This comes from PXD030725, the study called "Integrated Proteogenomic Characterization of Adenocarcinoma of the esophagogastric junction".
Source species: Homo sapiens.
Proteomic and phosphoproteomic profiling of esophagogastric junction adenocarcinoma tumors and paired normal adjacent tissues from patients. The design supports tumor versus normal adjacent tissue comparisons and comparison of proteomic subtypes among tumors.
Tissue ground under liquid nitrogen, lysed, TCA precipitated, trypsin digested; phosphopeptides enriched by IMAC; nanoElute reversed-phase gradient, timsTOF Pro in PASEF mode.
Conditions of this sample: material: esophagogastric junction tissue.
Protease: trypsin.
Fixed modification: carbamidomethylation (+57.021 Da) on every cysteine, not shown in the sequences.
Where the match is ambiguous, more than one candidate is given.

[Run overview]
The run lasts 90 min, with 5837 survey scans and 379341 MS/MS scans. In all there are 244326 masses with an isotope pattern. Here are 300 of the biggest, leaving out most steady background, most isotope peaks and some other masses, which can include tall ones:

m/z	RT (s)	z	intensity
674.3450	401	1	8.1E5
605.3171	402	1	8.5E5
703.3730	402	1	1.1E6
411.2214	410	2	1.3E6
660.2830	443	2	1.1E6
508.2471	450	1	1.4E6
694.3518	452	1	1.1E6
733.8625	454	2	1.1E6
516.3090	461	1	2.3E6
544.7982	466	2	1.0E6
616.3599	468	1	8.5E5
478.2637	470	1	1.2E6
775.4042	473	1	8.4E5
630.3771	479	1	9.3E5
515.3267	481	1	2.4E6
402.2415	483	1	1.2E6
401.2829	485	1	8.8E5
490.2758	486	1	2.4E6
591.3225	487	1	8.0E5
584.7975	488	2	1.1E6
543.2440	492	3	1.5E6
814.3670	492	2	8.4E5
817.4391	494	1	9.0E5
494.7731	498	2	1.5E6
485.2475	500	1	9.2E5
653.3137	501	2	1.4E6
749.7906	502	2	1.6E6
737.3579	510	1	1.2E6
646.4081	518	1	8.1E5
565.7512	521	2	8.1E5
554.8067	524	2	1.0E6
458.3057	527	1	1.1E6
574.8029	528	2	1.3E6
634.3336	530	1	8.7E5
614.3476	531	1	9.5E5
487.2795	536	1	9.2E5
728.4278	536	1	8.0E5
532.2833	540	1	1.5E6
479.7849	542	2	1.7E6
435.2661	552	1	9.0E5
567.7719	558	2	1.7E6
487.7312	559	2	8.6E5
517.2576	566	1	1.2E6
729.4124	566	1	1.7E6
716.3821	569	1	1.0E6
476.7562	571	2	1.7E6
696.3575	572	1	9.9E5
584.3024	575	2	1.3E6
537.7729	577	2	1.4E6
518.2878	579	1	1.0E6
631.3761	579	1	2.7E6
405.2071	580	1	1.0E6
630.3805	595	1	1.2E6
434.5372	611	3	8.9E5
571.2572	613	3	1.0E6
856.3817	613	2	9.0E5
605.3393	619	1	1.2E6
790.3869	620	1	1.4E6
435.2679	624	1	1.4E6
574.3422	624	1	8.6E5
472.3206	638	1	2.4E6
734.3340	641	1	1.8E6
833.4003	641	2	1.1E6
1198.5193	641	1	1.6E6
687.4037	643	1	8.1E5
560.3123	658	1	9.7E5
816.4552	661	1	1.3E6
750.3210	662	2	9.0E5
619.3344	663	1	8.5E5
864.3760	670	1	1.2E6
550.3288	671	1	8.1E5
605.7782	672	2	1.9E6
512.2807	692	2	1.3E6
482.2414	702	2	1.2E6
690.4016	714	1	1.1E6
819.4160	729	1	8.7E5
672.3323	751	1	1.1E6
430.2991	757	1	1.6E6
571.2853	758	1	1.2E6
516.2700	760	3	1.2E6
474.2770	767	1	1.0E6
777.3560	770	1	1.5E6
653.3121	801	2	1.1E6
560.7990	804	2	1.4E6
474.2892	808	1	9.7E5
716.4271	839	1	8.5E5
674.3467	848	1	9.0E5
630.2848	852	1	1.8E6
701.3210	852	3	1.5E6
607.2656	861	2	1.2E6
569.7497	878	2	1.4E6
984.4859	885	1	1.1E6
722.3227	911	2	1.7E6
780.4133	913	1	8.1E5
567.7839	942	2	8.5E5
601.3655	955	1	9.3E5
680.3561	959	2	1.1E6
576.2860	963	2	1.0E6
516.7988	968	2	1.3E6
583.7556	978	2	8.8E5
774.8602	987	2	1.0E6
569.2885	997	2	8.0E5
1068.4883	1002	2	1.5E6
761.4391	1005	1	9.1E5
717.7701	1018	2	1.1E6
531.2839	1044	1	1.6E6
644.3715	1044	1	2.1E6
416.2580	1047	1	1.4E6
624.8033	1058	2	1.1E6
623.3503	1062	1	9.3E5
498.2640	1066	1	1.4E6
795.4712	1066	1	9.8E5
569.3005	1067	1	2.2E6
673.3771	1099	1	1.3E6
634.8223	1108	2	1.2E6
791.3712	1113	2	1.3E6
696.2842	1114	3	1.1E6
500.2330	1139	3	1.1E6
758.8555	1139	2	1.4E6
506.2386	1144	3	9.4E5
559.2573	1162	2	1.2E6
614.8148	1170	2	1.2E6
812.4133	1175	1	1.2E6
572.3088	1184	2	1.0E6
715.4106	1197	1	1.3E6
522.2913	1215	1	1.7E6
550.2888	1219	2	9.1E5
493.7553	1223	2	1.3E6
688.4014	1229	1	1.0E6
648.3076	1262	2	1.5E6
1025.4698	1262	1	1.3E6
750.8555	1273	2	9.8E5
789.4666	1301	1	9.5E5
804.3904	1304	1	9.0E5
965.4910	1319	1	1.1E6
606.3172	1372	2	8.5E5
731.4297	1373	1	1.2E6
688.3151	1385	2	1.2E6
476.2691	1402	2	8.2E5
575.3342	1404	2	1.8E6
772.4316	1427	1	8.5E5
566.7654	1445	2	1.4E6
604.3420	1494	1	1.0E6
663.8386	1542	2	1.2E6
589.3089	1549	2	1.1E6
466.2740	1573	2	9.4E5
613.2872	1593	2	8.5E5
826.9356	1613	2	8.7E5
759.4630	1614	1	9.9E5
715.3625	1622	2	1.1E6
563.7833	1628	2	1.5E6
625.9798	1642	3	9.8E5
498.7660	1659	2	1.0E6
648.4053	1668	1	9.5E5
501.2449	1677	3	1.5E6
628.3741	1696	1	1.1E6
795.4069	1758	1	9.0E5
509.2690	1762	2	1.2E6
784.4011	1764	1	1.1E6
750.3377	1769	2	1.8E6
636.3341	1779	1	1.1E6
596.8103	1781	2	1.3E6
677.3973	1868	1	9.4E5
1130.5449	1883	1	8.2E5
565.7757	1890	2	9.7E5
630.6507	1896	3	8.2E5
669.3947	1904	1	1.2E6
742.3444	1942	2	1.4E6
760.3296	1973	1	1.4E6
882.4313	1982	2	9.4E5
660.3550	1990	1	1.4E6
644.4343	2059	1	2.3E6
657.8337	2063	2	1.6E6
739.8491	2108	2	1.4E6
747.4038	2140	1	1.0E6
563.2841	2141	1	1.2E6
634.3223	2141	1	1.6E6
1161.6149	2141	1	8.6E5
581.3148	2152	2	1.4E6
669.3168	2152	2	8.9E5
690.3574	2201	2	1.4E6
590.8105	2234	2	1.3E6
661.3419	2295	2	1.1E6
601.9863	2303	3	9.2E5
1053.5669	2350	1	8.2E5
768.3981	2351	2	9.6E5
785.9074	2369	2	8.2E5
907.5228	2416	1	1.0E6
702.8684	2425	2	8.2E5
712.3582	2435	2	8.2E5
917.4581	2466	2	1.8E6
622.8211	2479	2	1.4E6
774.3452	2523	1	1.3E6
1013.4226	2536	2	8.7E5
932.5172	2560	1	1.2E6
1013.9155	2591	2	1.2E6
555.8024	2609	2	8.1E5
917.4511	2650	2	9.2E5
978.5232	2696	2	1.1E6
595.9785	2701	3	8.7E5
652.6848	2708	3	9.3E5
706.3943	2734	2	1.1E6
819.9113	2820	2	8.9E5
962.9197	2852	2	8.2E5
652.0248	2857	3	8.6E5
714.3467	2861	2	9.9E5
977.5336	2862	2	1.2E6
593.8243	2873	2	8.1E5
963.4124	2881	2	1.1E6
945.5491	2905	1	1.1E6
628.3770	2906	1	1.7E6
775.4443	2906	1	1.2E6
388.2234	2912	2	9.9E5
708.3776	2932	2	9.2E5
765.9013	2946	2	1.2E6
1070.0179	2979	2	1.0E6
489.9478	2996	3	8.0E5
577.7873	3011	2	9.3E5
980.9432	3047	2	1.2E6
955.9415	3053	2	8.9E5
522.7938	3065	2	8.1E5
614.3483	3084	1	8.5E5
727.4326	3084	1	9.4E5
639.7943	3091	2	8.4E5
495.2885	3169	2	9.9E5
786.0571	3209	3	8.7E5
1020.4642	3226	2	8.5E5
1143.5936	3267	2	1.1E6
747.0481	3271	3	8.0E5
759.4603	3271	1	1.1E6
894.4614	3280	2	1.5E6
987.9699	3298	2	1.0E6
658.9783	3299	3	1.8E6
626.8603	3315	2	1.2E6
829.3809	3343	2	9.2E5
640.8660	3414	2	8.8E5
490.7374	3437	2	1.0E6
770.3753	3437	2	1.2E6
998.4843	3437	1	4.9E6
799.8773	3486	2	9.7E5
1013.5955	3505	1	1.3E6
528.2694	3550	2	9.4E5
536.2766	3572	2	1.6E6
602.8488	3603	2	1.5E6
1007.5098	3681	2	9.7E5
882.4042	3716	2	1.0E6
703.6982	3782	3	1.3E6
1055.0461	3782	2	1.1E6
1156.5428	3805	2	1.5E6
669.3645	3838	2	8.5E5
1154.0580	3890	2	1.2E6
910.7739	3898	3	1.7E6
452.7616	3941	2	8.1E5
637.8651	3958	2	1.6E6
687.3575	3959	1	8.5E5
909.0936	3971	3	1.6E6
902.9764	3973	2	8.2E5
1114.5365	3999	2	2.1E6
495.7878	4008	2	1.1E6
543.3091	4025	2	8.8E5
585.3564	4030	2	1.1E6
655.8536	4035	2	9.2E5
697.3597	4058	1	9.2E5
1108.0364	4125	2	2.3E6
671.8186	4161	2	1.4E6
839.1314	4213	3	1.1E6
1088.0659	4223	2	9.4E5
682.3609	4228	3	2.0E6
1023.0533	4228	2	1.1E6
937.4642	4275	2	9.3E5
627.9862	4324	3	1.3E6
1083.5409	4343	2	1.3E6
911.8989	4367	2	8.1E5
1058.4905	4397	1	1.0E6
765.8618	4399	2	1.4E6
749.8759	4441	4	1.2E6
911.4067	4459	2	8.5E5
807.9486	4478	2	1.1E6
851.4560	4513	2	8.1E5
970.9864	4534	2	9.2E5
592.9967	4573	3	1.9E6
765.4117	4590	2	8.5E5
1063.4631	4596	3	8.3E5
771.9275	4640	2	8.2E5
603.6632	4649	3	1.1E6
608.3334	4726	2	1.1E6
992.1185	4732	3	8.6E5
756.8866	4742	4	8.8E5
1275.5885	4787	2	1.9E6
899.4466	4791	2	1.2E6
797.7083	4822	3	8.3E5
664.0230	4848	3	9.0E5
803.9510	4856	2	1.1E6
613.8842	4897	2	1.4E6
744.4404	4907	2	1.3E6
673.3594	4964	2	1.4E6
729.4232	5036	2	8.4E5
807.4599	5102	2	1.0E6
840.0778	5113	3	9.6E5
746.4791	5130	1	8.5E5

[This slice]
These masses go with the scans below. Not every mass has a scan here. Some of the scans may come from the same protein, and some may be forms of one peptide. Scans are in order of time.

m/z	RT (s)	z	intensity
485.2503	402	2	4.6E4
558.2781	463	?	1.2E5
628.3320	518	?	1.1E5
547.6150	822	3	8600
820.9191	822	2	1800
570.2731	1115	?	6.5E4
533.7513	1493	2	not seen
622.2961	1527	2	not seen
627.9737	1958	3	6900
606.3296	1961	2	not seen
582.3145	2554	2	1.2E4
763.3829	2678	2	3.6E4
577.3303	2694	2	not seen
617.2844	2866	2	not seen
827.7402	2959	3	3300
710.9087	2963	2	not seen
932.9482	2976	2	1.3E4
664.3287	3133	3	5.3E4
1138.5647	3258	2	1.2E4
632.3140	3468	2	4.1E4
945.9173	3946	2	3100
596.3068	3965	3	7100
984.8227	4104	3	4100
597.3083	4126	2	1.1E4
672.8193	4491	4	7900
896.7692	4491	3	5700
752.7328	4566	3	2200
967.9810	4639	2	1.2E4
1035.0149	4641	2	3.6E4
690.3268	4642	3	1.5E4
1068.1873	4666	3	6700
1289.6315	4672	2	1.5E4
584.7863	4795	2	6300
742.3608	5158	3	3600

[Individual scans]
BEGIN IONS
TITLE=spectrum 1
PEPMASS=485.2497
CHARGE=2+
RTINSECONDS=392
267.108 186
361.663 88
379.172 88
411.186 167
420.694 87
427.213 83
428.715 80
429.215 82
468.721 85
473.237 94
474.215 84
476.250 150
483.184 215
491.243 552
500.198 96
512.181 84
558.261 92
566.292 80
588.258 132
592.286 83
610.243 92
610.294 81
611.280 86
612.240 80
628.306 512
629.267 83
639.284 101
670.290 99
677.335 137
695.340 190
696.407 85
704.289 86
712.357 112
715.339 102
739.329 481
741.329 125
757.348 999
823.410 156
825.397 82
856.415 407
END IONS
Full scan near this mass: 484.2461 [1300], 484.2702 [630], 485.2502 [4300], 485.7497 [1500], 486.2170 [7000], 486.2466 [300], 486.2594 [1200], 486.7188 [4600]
Call: LVEHSEQK - 0.99
Matched peaks: {"y4": 491.243, "y5 +H": 628.306, "y6 +E": 757.348, "y6²⁺": 379.172, "y7 +V": 856.415, "y7²⁺": 428.715, "b5": 566.292, "b6 +E": 695.340, "b7 +Q": 823.410, "y4-H2O": 473.237, "y4-NH3": 474.215, "y5-H2O": 610.294, "y5-NH3": 611.280, "y6-H2O": 739.329, "b6-H2O": 677.335, "precursor-H2O²⁺": 476.250, "internal-EH": 267.108, "internal-EHSE": 483.184, "y7²⁺+i": 429.215}

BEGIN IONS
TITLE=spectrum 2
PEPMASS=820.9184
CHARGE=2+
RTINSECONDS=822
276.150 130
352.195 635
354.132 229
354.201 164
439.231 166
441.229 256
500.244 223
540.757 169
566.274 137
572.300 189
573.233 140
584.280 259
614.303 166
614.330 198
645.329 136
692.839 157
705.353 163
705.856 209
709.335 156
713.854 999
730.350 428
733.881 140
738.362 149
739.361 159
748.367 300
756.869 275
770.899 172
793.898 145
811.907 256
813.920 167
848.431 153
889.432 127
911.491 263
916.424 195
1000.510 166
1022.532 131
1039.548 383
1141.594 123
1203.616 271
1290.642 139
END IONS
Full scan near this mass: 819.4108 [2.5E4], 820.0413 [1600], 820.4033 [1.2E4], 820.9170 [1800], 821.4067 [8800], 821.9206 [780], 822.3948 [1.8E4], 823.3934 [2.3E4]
Call: TIHSYQGQIISHEK - 0.90
Matched peaks: {"y4": 500.244, "y8": 911.491, "y9 +Q": 1039.548, "y11²⁺ +SY": 645.329, "y12²⁺ +H": 713.854, "b3 +TIH": 352.195, "b4 +S": 439.231, "b6 +YQ": 730.350, "b10": 1141.594, "b5-H2O": 584.280, "precursor-H2O²⁺": 811.907}

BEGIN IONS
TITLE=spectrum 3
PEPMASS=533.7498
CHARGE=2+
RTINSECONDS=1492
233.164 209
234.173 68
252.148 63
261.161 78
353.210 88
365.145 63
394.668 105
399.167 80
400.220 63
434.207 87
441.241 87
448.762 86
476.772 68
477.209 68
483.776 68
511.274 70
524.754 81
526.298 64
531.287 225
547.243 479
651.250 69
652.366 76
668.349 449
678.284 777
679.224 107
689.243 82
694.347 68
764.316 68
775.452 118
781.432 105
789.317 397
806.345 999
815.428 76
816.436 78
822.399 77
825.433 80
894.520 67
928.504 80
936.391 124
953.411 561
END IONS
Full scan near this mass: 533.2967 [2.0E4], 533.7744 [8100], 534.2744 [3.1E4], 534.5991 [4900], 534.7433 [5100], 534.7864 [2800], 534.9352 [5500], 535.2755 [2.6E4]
Call: IFQMNEER - 0.99
Matched peaks: {"y4": 547.243, "y5 +M": 678.284, "y6 +Q": 806.345, "y7 +F": 953.411, "y7²⁺": 477.209, "b2 +IF": 261.161, "y6-NH3": 789.317, "y6-H2O²⁺": 394.668, "y7-NH3": 936.391, "a2": 233.164}

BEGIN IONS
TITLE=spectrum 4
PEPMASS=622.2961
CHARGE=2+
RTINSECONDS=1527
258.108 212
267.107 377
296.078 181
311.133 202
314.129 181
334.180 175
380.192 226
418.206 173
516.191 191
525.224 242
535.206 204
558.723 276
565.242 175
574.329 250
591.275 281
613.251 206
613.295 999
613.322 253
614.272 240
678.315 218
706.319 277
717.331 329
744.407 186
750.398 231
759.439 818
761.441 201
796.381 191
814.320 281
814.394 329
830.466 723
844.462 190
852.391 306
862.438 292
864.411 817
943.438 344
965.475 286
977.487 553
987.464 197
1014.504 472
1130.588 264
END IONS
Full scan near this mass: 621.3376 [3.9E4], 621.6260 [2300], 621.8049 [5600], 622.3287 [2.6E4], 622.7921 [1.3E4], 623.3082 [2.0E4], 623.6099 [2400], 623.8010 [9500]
Call: EHLFSDGPDVK - 0.90
Matched peaks: {"y7": 717.331, "y8 +F": 864.411, "y9 +L": 977.487, "b2 +EH": 267.107, "b3 +L": 380.192, "precursor-H2O²⁺": 613.295}

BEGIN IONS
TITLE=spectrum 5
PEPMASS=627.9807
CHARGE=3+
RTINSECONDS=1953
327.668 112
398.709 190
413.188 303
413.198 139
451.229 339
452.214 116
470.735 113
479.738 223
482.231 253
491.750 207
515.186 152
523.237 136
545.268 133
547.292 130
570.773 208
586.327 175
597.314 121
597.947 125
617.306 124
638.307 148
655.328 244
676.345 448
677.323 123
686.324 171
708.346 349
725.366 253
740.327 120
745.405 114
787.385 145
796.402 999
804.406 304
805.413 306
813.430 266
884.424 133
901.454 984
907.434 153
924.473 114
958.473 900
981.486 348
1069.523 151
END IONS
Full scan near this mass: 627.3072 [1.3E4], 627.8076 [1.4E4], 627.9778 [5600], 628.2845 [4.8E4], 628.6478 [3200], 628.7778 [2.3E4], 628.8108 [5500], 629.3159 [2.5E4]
Call: QFHQLAAQGPQECLVR - 0.99
Matched peaks: {"y4": 547.292, "y5 +E": 676.345, "y6 +Q": 804.406, "y7 +P": 901.454, "y7²⁺": 451.229, "y8 +G": 958.473, "y8²⁺": 479.738, "b3 +QFH": 413.198, "b5²⁺ +QL": 327.668, "b6 +A": 725.366, "b7 +A": 796.402, "b7²⁺": 398.709, "b8 +Q": 924.473, "b9 +G": 981.486, "y6-NH3": 787.385, "y7-NH3": 884.424, "y8-H2O²⁺": 470.735, "y9-NH3": 1069.523, "y10-NH3²⁺": 570.773, "b4-H2O": 523.237, "b6-NH3": 708.346, "b8-NH3": 907.434, "internal-FHQ": 413.188, "internal-PQEC": 515.186, "y6+i": 805.413}

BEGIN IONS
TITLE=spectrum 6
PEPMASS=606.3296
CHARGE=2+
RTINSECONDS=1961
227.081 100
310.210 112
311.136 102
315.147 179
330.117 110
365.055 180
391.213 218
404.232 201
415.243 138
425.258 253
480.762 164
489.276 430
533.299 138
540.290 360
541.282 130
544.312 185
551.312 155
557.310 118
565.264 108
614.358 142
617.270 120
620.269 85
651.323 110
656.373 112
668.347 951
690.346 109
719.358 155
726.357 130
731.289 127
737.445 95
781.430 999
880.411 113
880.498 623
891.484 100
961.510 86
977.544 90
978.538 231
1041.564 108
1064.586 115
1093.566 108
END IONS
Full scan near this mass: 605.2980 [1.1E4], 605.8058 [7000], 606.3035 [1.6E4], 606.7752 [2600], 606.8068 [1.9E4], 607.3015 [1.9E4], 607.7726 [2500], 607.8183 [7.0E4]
Call: FSPVIQDHLR - 0.99
Matched peaks: {"y3 +HLR": 425.258, "y4 +D": 540.290, "y5 +Q": 668.347, "y6 +I": 781.430, "y6²⁺": 391.213, "y7 +V": 880.498, "y8 +P": 977.544, "y8²⁺": 489.276, "y9 +S": 1064.586, "b5": 544.312, "y5-NH3": 651.323, "y8-NH3²⁺": 480.762, "internal-PVI": 310.210}

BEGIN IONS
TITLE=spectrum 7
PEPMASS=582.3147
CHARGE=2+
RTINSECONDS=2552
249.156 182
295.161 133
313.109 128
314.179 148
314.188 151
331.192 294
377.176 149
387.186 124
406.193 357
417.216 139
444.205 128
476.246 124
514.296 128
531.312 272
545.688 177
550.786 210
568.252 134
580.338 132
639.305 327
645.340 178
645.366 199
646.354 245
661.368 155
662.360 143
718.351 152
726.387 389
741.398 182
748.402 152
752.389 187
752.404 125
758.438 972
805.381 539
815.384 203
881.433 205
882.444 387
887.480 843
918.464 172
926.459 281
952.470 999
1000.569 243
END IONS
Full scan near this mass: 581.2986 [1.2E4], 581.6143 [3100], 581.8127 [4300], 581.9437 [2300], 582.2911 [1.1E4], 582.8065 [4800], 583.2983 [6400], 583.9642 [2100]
Call: YLELNSLPSK - 0.99
Matched peaks: {"y3 +PSK": 331.192, "y5 +SL": 531.312, "y6 +N": 645.366, "y7 +L": 758.438, "y8 +E": 887.480, "y9 +L": 1000.569, "b3 +YLE": 406.193, "y5-NH3": 514.296, "y6-H2O²⁺": 314.179, "a2": 249.156, "internal-ELNS": 444.205}
Probably mixed in: VLAELYVSDR, 2+, precursor 582.81. Ions: y3 377.176, y4 476.246, y5 639.305, y6 752.389, y7 881.433, y8 952.470

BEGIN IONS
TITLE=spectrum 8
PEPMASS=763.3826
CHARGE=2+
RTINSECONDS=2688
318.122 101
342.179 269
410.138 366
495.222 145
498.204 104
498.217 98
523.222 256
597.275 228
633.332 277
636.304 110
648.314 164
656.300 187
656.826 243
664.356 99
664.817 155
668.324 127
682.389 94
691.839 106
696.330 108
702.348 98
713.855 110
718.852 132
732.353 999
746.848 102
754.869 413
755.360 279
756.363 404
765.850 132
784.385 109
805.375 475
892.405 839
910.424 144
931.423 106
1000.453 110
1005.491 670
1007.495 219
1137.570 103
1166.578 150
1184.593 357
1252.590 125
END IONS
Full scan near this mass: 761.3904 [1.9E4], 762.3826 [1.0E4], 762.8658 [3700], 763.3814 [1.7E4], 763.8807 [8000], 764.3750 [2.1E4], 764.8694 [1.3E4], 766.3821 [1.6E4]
Call: PFPPPPPGAMFGASR - 0.45
Matched peaks: {"y6": 668.324, "y12": 1184.593, "b3 +PFP": 342.179, "b6 +PPP": 633.332, "y12-H2O": 1166.578, "precursor-NH3²⁺": 754.869}

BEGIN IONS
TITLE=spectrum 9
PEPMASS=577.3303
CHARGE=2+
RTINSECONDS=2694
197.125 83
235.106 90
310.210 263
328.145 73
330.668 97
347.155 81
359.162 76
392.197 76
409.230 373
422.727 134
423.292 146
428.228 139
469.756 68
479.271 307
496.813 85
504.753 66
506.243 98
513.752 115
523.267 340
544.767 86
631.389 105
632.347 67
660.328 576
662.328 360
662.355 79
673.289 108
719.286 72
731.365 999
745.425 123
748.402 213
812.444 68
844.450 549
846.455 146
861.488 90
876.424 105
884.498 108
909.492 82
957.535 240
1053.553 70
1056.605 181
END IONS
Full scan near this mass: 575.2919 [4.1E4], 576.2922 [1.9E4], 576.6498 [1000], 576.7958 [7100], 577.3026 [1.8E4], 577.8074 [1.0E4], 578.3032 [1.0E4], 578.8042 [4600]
Call: VPAHQVLFSR - 0.80
Matched peaks: {"y8": 957.535, "y8²⁺": 479.271, "b2 +VP": 197.125, "b6": 632.347, "b7 +L": 745.425, "y3-NH3": 392.197}

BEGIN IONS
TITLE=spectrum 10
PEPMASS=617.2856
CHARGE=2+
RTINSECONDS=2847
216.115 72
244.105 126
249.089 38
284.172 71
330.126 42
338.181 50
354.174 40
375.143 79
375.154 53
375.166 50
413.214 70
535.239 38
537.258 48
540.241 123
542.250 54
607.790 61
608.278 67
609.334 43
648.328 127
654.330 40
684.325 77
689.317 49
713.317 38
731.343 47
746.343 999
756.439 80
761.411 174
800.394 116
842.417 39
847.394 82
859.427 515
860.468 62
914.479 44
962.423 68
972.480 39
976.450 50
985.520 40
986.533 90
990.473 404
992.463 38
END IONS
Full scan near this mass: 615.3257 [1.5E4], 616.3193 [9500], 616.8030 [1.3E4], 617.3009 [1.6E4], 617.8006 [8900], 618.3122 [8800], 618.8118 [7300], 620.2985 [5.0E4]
Call: GWMIGFEEHK - 0.99
Matched peaks: {"y2 +HK": 284.172, "y3 +E": 413.214, "y4 +E": 542.250, "y5 +F": 689.317, "y6 +G": 746.343, "y7 +I": 859.427, "y8 +M": 990.473, "b2 +GW": 244.105, "b3 +M": 375.143, "y7-NH3": 842.417, "y8-H2O": 972.480, "b9-H2O²⁺": 535.239, "a2": 216.115, "precursor-H2O²⁺": 608.278}

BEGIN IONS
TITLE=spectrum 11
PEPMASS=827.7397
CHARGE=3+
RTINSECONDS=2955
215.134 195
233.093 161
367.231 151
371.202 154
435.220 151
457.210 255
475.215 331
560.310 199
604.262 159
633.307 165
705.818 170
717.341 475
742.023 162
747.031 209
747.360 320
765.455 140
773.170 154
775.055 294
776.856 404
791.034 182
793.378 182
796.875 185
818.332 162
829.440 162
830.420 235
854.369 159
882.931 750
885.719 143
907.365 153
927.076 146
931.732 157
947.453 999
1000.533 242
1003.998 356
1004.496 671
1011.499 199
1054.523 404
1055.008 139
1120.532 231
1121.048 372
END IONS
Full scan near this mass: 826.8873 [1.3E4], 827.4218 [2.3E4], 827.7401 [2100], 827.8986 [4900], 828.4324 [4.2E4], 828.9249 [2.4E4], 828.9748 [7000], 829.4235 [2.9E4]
Call: LEMTLEIVAESEHEERPAGQGR - 0.90
Matched peaks: {"y7²⁺": 371.202, "y11²⁺": 633.307, "y14²⁺ +AES": 776.856, "y16²⁺ +IV": 882.931, "y17²⁺ +E": 947.453, "y18²⁺ +L": 1003.998, "y19²⁺ +T": 1054.523, "y20³⁺ +M": 747.031, "b4": 475.215, "b6 +LE": 717.341, "b7 +I": 830.420, "b9 +VA": 1000.533, "b4-H2O": 457.210, "internal-MT": 233.093, "y20³⁺+i": 747.360, "y18²⁺+i": 1004.496}

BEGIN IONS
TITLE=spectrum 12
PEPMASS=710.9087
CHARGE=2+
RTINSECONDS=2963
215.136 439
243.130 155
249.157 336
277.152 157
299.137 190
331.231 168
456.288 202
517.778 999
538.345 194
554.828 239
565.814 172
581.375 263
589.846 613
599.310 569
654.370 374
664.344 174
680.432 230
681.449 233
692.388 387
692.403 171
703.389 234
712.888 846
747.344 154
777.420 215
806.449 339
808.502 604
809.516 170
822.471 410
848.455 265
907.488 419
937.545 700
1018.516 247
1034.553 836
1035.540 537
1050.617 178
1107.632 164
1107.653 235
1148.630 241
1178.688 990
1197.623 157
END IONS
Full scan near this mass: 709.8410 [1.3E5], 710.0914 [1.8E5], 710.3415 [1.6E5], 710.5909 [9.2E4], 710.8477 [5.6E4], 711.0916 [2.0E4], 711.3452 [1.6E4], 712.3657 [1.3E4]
Call: LEAGLEQVHLALK - 0.99
Matched peaks: {"y3 +ALK": 331.231, "y5 +HL": 581.375, "y6 +V": 680.432, "y7 +Q": 808.502, "y8 +E": 937.545, "y9 +L": 1050.617, "y10 +G": 1107.653, "y11 +A": 1178.688, "y11²⁺": 589.846, "y12²⁺ +E": 654.370, "b2 +LE": 243.130, "a2": 215.136}

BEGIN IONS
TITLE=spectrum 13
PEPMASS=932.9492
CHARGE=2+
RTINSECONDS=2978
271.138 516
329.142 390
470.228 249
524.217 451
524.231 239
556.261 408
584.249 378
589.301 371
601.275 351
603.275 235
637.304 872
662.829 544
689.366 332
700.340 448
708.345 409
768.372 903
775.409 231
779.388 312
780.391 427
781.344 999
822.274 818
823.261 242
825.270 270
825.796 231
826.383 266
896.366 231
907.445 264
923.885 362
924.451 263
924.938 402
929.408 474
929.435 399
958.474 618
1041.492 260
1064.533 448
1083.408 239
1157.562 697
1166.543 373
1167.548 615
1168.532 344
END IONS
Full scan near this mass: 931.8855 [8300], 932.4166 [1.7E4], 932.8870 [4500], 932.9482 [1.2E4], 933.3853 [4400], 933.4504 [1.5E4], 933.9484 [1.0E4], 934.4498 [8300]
Compared with scan 5, this peptide measures about 17.04 Da lighter. Shared peaks include that scan's y8. Moved by the same mass: that scan's b6 to 708.345, b8 to 907.445.
Call: [-17.0265]-QFHQLAAQGPQECLVR - 0.90
Matched peaks: {"y8": 958.474, "y10 +AQ": 1157.562, "b4": 524.231, "b5 +L": 637.304, "b6 +A": 708.345, "b7 +A": 779.388, "b8 +Q": 907.445, "y12-NH3²⁺": 662.829, "precursor-NH3²⁺": 924.451}
Probably mixed in: NGVQAMVEFDSVQSAQR, 2+, precursor 933.44. Ions: b3 271.138, y5 589.301, b6 601.275, b7 700.340, y7 775.409, y10 1166.543

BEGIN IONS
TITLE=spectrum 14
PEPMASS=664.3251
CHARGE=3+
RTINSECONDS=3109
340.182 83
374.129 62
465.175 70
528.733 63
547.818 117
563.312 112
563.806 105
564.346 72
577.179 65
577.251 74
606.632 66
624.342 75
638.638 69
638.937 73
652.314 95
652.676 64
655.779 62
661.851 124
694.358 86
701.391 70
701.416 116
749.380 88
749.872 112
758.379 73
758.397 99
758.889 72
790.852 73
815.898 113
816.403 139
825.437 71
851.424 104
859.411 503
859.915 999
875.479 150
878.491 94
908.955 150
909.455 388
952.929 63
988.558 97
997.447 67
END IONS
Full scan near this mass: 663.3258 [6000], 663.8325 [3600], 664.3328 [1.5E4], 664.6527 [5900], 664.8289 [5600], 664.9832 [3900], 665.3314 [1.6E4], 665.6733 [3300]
Call: SSVSDQFDHLSSHLYLR - 0.99
Matched peaks: {"y4": 564.346, "y5 +H": 701.416, "y7 +SS": 875.479, "y8 +L": 988.558, "y9²⁺ +H": 563.312, "y11²⁺ +FD": 694.358, "y12²⁺ +Q": 758.397, "y13²⁺ +D": 815.898, "y14²⁺ +S": 859.411, "y15²⁺ +V": 908.955, "y12-H2O²⁺": 749.380, "y12-NH3²⁺": 749.872, "y13²⁺+i": 816.403, "y14²⁺+i": 859.915}

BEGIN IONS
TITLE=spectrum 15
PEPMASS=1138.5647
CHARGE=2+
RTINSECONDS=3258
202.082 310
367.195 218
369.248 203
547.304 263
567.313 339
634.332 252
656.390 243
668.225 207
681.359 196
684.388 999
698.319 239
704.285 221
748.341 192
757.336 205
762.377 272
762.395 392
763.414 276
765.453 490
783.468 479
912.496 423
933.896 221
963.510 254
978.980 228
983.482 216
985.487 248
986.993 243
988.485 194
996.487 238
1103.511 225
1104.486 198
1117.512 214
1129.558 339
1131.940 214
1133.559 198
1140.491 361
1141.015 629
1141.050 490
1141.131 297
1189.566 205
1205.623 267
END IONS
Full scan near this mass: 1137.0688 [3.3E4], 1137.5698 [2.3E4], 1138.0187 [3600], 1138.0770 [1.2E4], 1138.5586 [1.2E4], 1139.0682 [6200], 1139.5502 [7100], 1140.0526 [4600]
Call: ISSPSLVVECGGQTVQSCVIR - 0.70
Matched peaks: {"y4": 547.304, "y5 +S": 634.332, "y6 +Q": 762.395, "b7": 684.388, "b8 +V": 783.468, "b9 +E": 912.496, "b11 +CG": 1129.558, "b4-H2O": 367.195, "b6-H2O": 567.313, "b8-H2O": 765.453}

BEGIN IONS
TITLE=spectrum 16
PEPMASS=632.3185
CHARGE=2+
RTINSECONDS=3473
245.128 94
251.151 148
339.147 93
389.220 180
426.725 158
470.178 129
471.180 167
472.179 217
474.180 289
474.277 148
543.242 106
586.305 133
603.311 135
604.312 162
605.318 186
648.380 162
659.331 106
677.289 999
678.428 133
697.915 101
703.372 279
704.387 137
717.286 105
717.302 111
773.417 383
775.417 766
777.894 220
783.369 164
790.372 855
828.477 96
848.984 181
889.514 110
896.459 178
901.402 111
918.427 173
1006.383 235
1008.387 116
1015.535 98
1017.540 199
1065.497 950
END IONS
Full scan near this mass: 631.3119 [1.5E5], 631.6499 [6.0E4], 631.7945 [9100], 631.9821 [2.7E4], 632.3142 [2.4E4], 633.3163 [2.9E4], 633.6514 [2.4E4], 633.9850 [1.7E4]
Call: VVFQIWDNDK - 0.90
Matched peaks: {"y5": 677.289, "y5²⁺": 339.147, "y6 +I": 790.372, "y7 +Q": 918.427, "y8 +F": 1065.497, "y4-NH3": 474.180, "y7-NH3": 901.402, "internal-FQI": 389.220}

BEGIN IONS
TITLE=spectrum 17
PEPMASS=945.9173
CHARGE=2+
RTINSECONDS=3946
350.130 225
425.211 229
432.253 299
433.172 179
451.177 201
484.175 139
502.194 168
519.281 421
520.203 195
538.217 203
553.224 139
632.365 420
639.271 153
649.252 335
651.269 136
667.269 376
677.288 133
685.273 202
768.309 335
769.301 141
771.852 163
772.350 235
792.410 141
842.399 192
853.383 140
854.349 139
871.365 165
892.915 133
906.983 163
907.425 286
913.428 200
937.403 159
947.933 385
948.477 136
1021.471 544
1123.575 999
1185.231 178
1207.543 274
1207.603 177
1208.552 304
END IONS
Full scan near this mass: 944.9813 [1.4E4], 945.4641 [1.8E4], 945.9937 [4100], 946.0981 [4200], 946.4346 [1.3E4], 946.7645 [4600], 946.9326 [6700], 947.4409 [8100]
Call: FDMTCLPLASTTQYSR - 0.90
Matched peaks: {"y3 +YSR": 425.211, "y7": 842.399, "y8 +A": 913.428, "y10 +PL": 1123.575, "b6": 768.309}

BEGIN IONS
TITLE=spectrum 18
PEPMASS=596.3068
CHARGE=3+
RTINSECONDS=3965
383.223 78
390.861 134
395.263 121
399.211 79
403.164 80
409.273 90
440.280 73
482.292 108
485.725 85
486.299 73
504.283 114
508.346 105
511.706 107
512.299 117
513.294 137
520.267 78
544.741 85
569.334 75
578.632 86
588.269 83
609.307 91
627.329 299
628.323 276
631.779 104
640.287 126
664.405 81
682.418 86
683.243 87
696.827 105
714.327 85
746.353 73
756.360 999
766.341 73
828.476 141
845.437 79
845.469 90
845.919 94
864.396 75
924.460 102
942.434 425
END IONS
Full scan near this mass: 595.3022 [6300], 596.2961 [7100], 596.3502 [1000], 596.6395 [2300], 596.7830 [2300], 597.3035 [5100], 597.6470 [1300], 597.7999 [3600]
Call: PVVVLSSYWEDISHR - 0.99
Matched peaks: {"y3 +SHR": 399.211, "y4 +I": 512.299, "y5 +D": 627.329, "y6 +E": 756.360, "y7 +W": 942.434, "y10²⁺ +SSY": 640.287, "y11²⁺ +L": 696.827, "y12²⁺ +V": 746.353, "y14²⁺ +VV": 845.437, "b4": 395.263, "b5 +L": 508.346, "b7 +SS": 682.418, "b8 +Y": 845.469, "y5-H2O": 609.307, "y8-NH3²⁺": 544.741, "y9-NH3²⁺": 588.269, "y10-NH3²⁺": 631.779, "b7-H2O": 664.405}

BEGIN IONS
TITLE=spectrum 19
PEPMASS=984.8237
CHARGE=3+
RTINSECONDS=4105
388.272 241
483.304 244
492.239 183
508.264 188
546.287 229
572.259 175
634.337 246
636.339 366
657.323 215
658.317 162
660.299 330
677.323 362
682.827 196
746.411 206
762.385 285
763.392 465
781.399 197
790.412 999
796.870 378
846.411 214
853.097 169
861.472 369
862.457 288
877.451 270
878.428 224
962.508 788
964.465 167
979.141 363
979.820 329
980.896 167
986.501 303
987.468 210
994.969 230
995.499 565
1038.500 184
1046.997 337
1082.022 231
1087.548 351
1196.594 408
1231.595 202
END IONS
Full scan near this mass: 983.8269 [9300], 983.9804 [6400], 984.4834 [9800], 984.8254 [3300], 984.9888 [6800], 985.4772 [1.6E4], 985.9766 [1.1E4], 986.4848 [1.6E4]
Call: SYQLANISSPSLVVECGGQTVQSCVIR - 0.90
Matched peaks: {"y5": 634.337, "y6 +Q": 762.385, "y7 +V": 861.472, "y8 +T": 962.508, "y12²⁺": 682.827, "y14²⁺ +VE": 796.870, "y15²⁺ +V": 846.411, "y19²⁺": 1038.500, "y20²⁺ +S": 1082.022, "b4": 492.239, "b6 +AN": 677.323, "b7 +I": 790.412, "b8 +S": 877.451, "b9 +S": 964.465, "y18-NH3²⁺": 986.501, "b6-NH3": 660.299, "precursor-NH3³⁺": 979.141}

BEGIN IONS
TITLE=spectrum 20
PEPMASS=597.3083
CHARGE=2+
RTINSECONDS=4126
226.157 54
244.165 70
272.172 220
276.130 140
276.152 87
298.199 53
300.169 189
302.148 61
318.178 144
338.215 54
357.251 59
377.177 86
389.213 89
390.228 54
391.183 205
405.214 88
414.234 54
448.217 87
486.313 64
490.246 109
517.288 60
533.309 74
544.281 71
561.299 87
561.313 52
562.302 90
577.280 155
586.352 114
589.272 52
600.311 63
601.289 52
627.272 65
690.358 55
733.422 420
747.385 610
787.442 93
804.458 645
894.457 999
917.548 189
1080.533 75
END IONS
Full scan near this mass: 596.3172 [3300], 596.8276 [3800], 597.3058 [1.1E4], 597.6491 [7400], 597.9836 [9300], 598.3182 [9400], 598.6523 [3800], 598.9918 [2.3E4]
Call: LWFGLSVDEK - 0.99
Matched peaks: {"y2 +EK": 276.152, "y3 +D": 391.183, "y4 +V": 490.246, "y5 +S": 577.280, "y6 +L": 690.358, "y7 +G": 747.385, "y8 +F": 894.457, "y9 +W": 1080.533, "b2 +LW": 300.169, "a2": 272.172, "internal-FGL": 318.178, "internal-FGLS": 405.214}

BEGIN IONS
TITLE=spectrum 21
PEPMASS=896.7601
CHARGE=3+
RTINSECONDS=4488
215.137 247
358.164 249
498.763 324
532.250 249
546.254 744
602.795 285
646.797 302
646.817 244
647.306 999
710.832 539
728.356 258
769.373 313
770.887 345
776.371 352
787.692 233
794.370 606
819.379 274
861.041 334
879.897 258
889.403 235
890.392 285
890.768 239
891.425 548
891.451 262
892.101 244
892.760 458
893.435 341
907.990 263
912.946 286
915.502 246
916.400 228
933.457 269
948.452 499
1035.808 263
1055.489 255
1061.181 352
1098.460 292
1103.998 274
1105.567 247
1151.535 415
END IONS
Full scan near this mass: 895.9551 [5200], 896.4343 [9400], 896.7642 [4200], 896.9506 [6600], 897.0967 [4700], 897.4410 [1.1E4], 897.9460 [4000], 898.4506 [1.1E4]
Call: TLLHDMDAGHLSFVEEVFENQTR - 0.90
Matched peaks: {"y5": 647.306, "y6 +F": 794.370, "y7 +V": 893.435, "y9 +EE": 1151.535, "b2 +TL": 215.137, "b10²⁺": 546.254, "b11²⁺ +L": 602.795, "b14²⁺ +SFV": 769.373, "y6-H2O": 776.371, "y19-NH3²⁺": 1103.998, "b13-H2O²⁺": 710.832, "b16-H2O²⁺": 889.403, "precursor-H2O³⁺": 890.768}

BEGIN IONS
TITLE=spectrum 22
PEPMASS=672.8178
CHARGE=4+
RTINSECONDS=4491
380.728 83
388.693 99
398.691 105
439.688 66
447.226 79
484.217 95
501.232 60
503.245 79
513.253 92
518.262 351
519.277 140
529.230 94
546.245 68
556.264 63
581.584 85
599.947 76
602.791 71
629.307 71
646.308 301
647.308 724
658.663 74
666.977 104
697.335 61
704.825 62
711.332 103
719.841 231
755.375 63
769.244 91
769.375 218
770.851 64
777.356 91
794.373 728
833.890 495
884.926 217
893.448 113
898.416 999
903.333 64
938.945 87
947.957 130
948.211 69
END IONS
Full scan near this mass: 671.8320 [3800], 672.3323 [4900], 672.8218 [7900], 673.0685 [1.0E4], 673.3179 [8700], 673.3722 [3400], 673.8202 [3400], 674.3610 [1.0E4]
Same neutral mass as scan 21, at another charge and at about the same time. The peaks in common include scan 21's b10²⁺, b11²⁺, b14²⁺, y5, y6 and y7.
Call: TLLHDMDAGHLSFVEEVFENQTR - 0.90
Matched peaks: {"y4": 518.262, "y5 +E": 647.308, "y6 +F": 794.373, "y7 +V": 893.448, "y7²⁺": 447.226, "b10²⁺": 546.245, "b11²⁺ +L": 602.791, "b12²⁺ +S": 646.308, "b13²⁺ +F": 719.841, "b14²⁺ +V": 769.375, "b14³⁺": 513.253, "b15²⁺ +E": 833.890, "b15³⁺": 556.264, "b16²⁺ +E": 898.416, "b17²⁺ +V": 947.957, "y6-NH3": 777.356, "b17-H2O²⁺": 938.945}

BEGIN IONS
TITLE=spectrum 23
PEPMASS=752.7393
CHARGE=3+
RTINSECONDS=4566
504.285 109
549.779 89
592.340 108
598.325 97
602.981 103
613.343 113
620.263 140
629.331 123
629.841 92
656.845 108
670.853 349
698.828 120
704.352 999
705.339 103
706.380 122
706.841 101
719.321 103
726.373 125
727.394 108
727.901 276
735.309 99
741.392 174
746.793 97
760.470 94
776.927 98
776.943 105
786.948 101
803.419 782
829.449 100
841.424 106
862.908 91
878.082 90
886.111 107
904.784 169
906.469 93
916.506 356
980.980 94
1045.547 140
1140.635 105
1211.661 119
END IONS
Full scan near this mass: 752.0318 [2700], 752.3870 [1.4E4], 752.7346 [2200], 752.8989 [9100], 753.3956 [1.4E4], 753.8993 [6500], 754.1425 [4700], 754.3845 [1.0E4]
Call: ISTQGLKPDTVAELVAEEVTR - 0.90
Matched peaks: {"y6": 704.352, "y7 +V": 803.419, "y8 +L": 916.506, "y9 +E": 1045.547, "b11": 1140.635, "b12 +A": 1211.661, "b13²⁺ +E": 670.853, "b14²⁺ +L": 727.394, "b15²⁺ +V": 776.927}

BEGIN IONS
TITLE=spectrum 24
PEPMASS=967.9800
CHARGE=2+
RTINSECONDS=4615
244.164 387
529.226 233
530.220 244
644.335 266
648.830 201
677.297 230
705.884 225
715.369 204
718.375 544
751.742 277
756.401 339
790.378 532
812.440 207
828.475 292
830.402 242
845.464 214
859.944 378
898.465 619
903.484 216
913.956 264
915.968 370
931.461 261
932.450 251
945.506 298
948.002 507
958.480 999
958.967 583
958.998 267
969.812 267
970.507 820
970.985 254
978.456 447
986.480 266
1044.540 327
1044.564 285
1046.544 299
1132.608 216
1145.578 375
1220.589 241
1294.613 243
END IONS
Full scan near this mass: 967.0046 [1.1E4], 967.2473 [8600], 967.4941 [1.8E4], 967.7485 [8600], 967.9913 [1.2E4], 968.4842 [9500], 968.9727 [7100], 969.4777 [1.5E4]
Call: TGPAAVFALEGALGGVM[+15.9949]DDK - 0.60
Matched peaks: {"y10": 978.456, "y12 +LE": 1220.589, "b7": 644.335, "b8 +A": 715.369, "b9 +L": 828.475, "precursor-H2O²⁺": 958.967}

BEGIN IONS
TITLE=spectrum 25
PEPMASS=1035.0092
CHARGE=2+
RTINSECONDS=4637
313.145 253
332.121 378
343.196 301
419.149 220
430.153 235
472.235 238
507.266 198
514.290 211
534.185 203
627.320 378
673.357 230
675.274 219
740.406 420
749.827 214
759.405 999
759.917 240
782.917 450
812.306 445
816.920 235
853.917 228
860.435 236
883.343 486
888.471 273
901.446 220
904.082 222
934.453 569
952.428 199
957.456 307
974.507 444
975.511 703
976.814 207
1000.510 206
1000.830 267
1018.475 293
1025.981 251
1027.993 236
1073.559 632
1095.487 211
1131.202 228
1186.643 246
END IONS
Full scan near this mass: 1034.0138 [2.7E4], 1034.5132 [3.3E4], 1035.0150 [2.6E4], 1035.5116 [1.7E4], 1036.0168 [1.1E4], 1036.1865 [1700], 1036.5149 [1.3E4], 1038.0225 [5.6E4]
Call: DSFSDPYAIVSFLHQSQK - 0.99
Matched peaks: {"y5": 627.320, "y6 +L": 740.406, "y8 +SF": 974.507, "y9 +V": 1073.559, "y10 +I": 1186.643, "y13²⁺ +PYA": 759.405, "y14²⁺ +D": 816.920, "y15²⁺ +S": 860.435, "b7": 812.306, "b8 +A": 883.343, "b10 +IV": 1095.487, "b3-H2O": 332.121, "b4-H2O": 419.149, "b5-H2O": 534.185, "precursor-H2O²⁺": 1025.981}

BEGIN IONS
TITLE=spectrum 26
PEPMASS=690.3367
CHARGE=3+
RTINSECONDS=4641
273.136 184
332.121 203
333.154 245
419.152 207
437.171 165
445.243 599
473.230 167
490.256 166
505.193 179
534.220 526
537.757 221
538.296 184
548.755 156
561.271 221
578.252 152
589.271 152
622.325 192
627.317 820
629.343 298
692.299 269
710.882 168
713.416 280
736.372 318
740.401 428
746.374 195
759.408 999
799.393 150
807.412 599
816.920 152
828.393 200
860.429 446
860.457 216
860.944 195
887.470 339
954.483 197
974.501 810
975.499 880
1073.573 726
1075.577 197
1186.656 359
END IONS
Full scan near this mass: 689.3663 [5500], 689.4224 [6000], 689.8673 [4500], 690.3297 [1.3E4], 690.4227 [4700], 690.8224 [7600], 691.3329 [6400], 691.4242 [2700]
The same neutral mass as scan 25, in a different charge state and at about the same time. Recurring here: scan 25's y5, y6, y8, y9, y10, y13²⁺, y14²⁺ and y15²⁺.
Call: DSFSDPYAIVSFLHQSQK - 0.99
Matched peaks: {"y4": 490.256, "y5 +H": 627.317, "y6 +L": 740.401, "y7 +F": 887.470, "y8 +S": 974.501, "y9 +V": 1073.573, "y10 +I": 1186.656, "y11²⁺ +A": 629.343, "y12²⁺ +Y": 710.882, "y13²⁺ +P": 759.408, "y14²⁺ +D": 816.920, "y15²⁺ +S": 860.429, "b4": 437.171, "y4-NH3": 473.230, "b3-H2O": 332.121, "b4-H2O": 419.152, "internal-PYAI": 445.243, "y8+i": 975.499}

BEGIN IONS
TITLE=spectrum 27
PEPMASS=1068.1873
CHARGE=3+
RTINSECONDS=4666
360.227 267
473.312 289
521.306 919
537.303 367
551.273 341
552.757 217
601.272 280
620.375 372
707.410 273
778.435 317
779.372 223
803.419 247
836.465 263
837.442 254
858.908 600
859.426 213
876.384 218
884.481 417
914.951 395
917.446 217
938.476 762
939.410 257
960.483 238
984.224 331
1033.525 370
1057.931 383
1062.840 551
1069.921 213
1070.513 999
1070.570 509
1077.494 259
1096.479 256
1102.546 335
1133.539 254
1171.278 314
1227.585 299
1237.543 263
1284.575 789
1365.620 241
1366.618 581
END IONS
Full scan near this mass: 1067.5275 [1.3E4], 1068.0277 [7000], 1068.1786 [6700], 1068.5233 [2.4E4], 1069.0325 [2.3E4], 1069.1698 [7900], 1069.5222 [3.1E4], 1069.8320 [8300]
Call: VFILYAENVHTPDTDISDAYCSAVFAGVK - 0.90
Matched peaks: {"y5": 521.306, "y6 +V": 620.375, "y9 +CSA": 938.476, "y10²⁺ +Y": 551.273, "y20²⁺": 1077.494, "y25²⁺": 1365.620, "b3 +VFI": 360.227, "b4 +L": 473.312, "b6 +YA": 707.410, "b16²⁺": 914.951, "internal-FILY": 537.303}

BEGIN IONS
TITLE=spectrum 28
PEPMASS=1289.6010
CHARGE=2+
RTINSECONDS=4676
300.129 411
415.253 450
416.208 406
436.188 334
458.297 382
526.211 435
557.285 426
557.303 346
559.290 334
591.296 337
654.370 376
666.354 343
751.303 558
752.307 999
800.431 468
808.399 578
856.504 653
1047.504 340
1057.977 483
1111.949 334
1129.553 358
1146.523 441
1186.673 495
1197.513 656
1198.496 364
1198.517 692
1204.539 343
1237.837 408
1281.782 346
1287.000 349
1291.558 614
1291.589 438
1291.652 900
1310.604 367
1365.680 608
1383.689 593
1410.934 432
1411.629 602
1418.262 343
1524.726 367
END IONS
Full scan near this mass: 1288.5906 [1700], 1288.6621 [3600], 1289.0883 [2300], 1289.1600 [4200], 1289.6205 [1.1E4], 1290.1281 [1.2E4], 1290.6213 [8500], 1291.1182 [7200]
Call: TANPQWNQNITLPAMFPSMCEK - 0.90
Matched peaks: {"y3 +CEK": 436.188, "y6 +PSM": 751.303, "y10": 1197.513, "y11 +L": 1310.604, "y12 +T": 1411.629, "y13 +I": 1524.726, "y19²⁺": 1146.523, "y10+i": 1198.517}

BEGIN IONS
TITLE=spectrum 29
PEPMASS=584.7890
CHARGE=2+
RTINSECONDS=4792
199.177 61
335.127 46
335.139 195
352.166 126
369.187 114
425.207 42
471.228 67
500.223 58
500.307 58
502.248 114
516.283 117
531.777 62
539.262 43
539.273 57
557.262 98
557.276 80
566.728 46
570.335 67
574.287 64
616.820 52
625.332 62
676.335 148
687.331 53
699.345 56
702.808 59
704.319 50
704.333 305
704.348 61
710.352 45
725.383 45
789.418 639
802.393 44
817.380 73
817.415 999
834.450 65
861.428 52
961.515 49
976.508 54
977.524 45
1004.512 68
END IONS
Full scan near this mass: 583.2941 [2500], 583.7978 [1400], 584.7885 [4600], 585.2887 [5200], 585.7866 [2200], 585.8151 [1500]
Call: RPDTSFLWF - 0.95
Matched peaks: {"y2 +WF": 352.166, "y5 +SFL": 699.345, "b3 +RPD": 369.187, "b5 +TS": 557.262, "b6 +F": 704.333, "b7 +L": 817.415, "b8²⁺ +W": 502.248, "b5-H2O": 539.262, "a6": 676.335, "a7": 789.418}

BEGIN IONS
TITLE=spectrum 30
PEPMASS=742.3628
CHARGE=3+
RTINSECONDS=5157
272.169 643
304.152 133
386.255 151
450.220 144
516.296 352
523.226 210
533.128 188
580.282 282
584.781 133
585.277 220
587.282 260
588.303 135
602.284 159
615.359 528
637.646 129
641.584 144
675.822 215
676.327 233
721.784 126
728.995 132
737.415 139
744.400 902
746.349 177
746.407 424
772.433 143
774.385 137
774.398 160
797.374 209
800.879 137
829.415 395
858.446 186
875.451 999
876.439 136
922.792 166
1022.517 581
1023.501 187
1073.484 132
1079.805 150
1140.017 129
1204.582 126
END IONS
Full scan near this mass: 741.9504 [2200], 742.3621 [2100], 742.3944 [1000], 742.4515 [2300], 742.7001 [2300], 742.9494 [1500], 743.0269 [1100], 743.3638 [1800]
Call: KNPNFDICTLFMEVMLPR - 0.90
Matched peaks: {"y2 +PR": 272.169, "y4 +ML": 516.296, "y5 +V": 615.359, "y6 +E": 744.400, "y7 +M": 875.451, "y8 +F": 1022.517, "b7": 829.415, "b10²⁺ +CTL": 602.284, "b11²⁺ +F": 675.822, "b9-NH3": 1073.484, "b11²⁺+i": 676.327}

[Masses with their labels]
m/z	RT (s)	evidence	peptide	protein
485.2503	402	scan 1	LVEHSEQK	DYSF
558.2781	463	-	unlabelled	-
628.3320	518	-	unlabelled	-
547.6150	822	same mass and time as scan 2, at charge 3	TIHSYQGQIISHEK	MIA2
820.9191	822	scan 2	TIHSYQGQIISHEK	MIA2
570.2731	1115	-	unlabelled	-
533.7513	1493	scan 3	IFQMNEER	MIA2
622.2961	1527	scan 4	EHLFSDGPDVK	SPG11
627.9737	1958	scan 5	QFHQLAAQGPQECLVR	DYSF
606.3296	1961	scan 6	FSPVIQDHLR	SPG11
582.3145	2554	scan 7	YLELNSLPSK	SPG11
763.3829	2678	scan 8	PFPPPPPGAMFGASR (only a guess)	MIA2, if the peptide is right
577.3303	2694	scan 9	VPAHQVLFSR (uncertain)	DYSF, if the peptide is right
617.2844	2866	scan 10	GWMIGFEEHK	DYSF
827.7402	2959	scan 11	LEMTLEIVAESEHEERPAGQGR	DYSF
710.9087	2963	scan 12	LEAGLEQVHLALK	DYSF
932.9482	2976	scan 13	[-17.0265]-QFHQLAAQGPQECLVR	DYSF
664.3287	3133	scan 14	SSVSDQFDHLSSHLYLR	SPG11
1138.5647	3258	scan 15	ISSPSLVVECGGQTVQSCVIR (uncertain)	DYSF, if the peptide is right
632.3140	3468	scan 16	VVFQIWDNDK	DYSF
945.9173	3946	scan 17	FDMTCLPLASTTQYSR	DYSF
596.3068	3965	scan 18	PVVVLSSYWEDISHR	DYSF
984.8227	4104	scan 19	SYQLANISSPSLVVECGGQTVQSCVIR	DYSF
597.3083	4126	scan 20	LWFGLSVDEK	DYSF
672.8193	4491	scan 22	TLLHDMDAGHLSFVEEVFENQTR	DYSF
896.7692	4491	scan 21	TLLHDMDAGHLSFVEEVFENQTR	DYSF
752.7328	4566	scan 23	ISTQGLKPDTVAELVAEEVTR	SPG11
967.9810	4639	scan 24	TGPAAVFALEGALGGVM[+15.9949]DDK (uncertain)	DYSF, if the peptide is right
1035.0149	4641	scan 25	DSFSDPYAIVSFLHQSQK	DYSF
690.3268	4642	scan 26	DSFSDPYAIVSFLHQSQK	DYSF
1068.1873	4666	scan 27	VFILYAENVHTPDTDISDAYCSAVFAGVK	DYSF
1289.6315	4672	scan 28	TANPQWNQNITLPAMFPSMCEK	DYSF
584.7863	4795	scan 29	RPDTSFLWF	DYSF (or a close relative)
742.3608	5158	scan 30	KNPNFDICTLFMEVMLPR	DYSF

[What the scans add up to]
- Scans 1, 5, 10, 11, 12, 13, 16, 17, 18, 19, 20, 21, 22, 25, 26, 27, 28, 29 and 30: 16 peptides of Dysferlin (DYSF, O75923). These scans cover residues 4-32, 437-458, 564-571, 624-639, 657-671, 685-697, 856-865, 937-959, 1170-1187, 1346-1372, 1376-1393, 1566-1581, 1842-1851, 1906-1915, 1985-2006 and 2020-2028 of its 2080 residues. 1 of the peptides could also come from a close relative. Scans 9, 15 and 24 may belong here too.
- Scans 2 and 3: 2 peptides of Melanoma inhibitory activity protein 2 (MIA2, Q96PC5). These scans cover residues 804-811 and 1053-1066 of its 1412 residues. Scan 8 may belong here too.
- Scans 4, 6, 7, 14 and 23: 5 peptides of Spatacsin (SPG11, Q96JI7). These scans cover residues 562-578, 1395-1404, 1630-1640, 1854-1863 and 2039-2059 of its 2443 residues.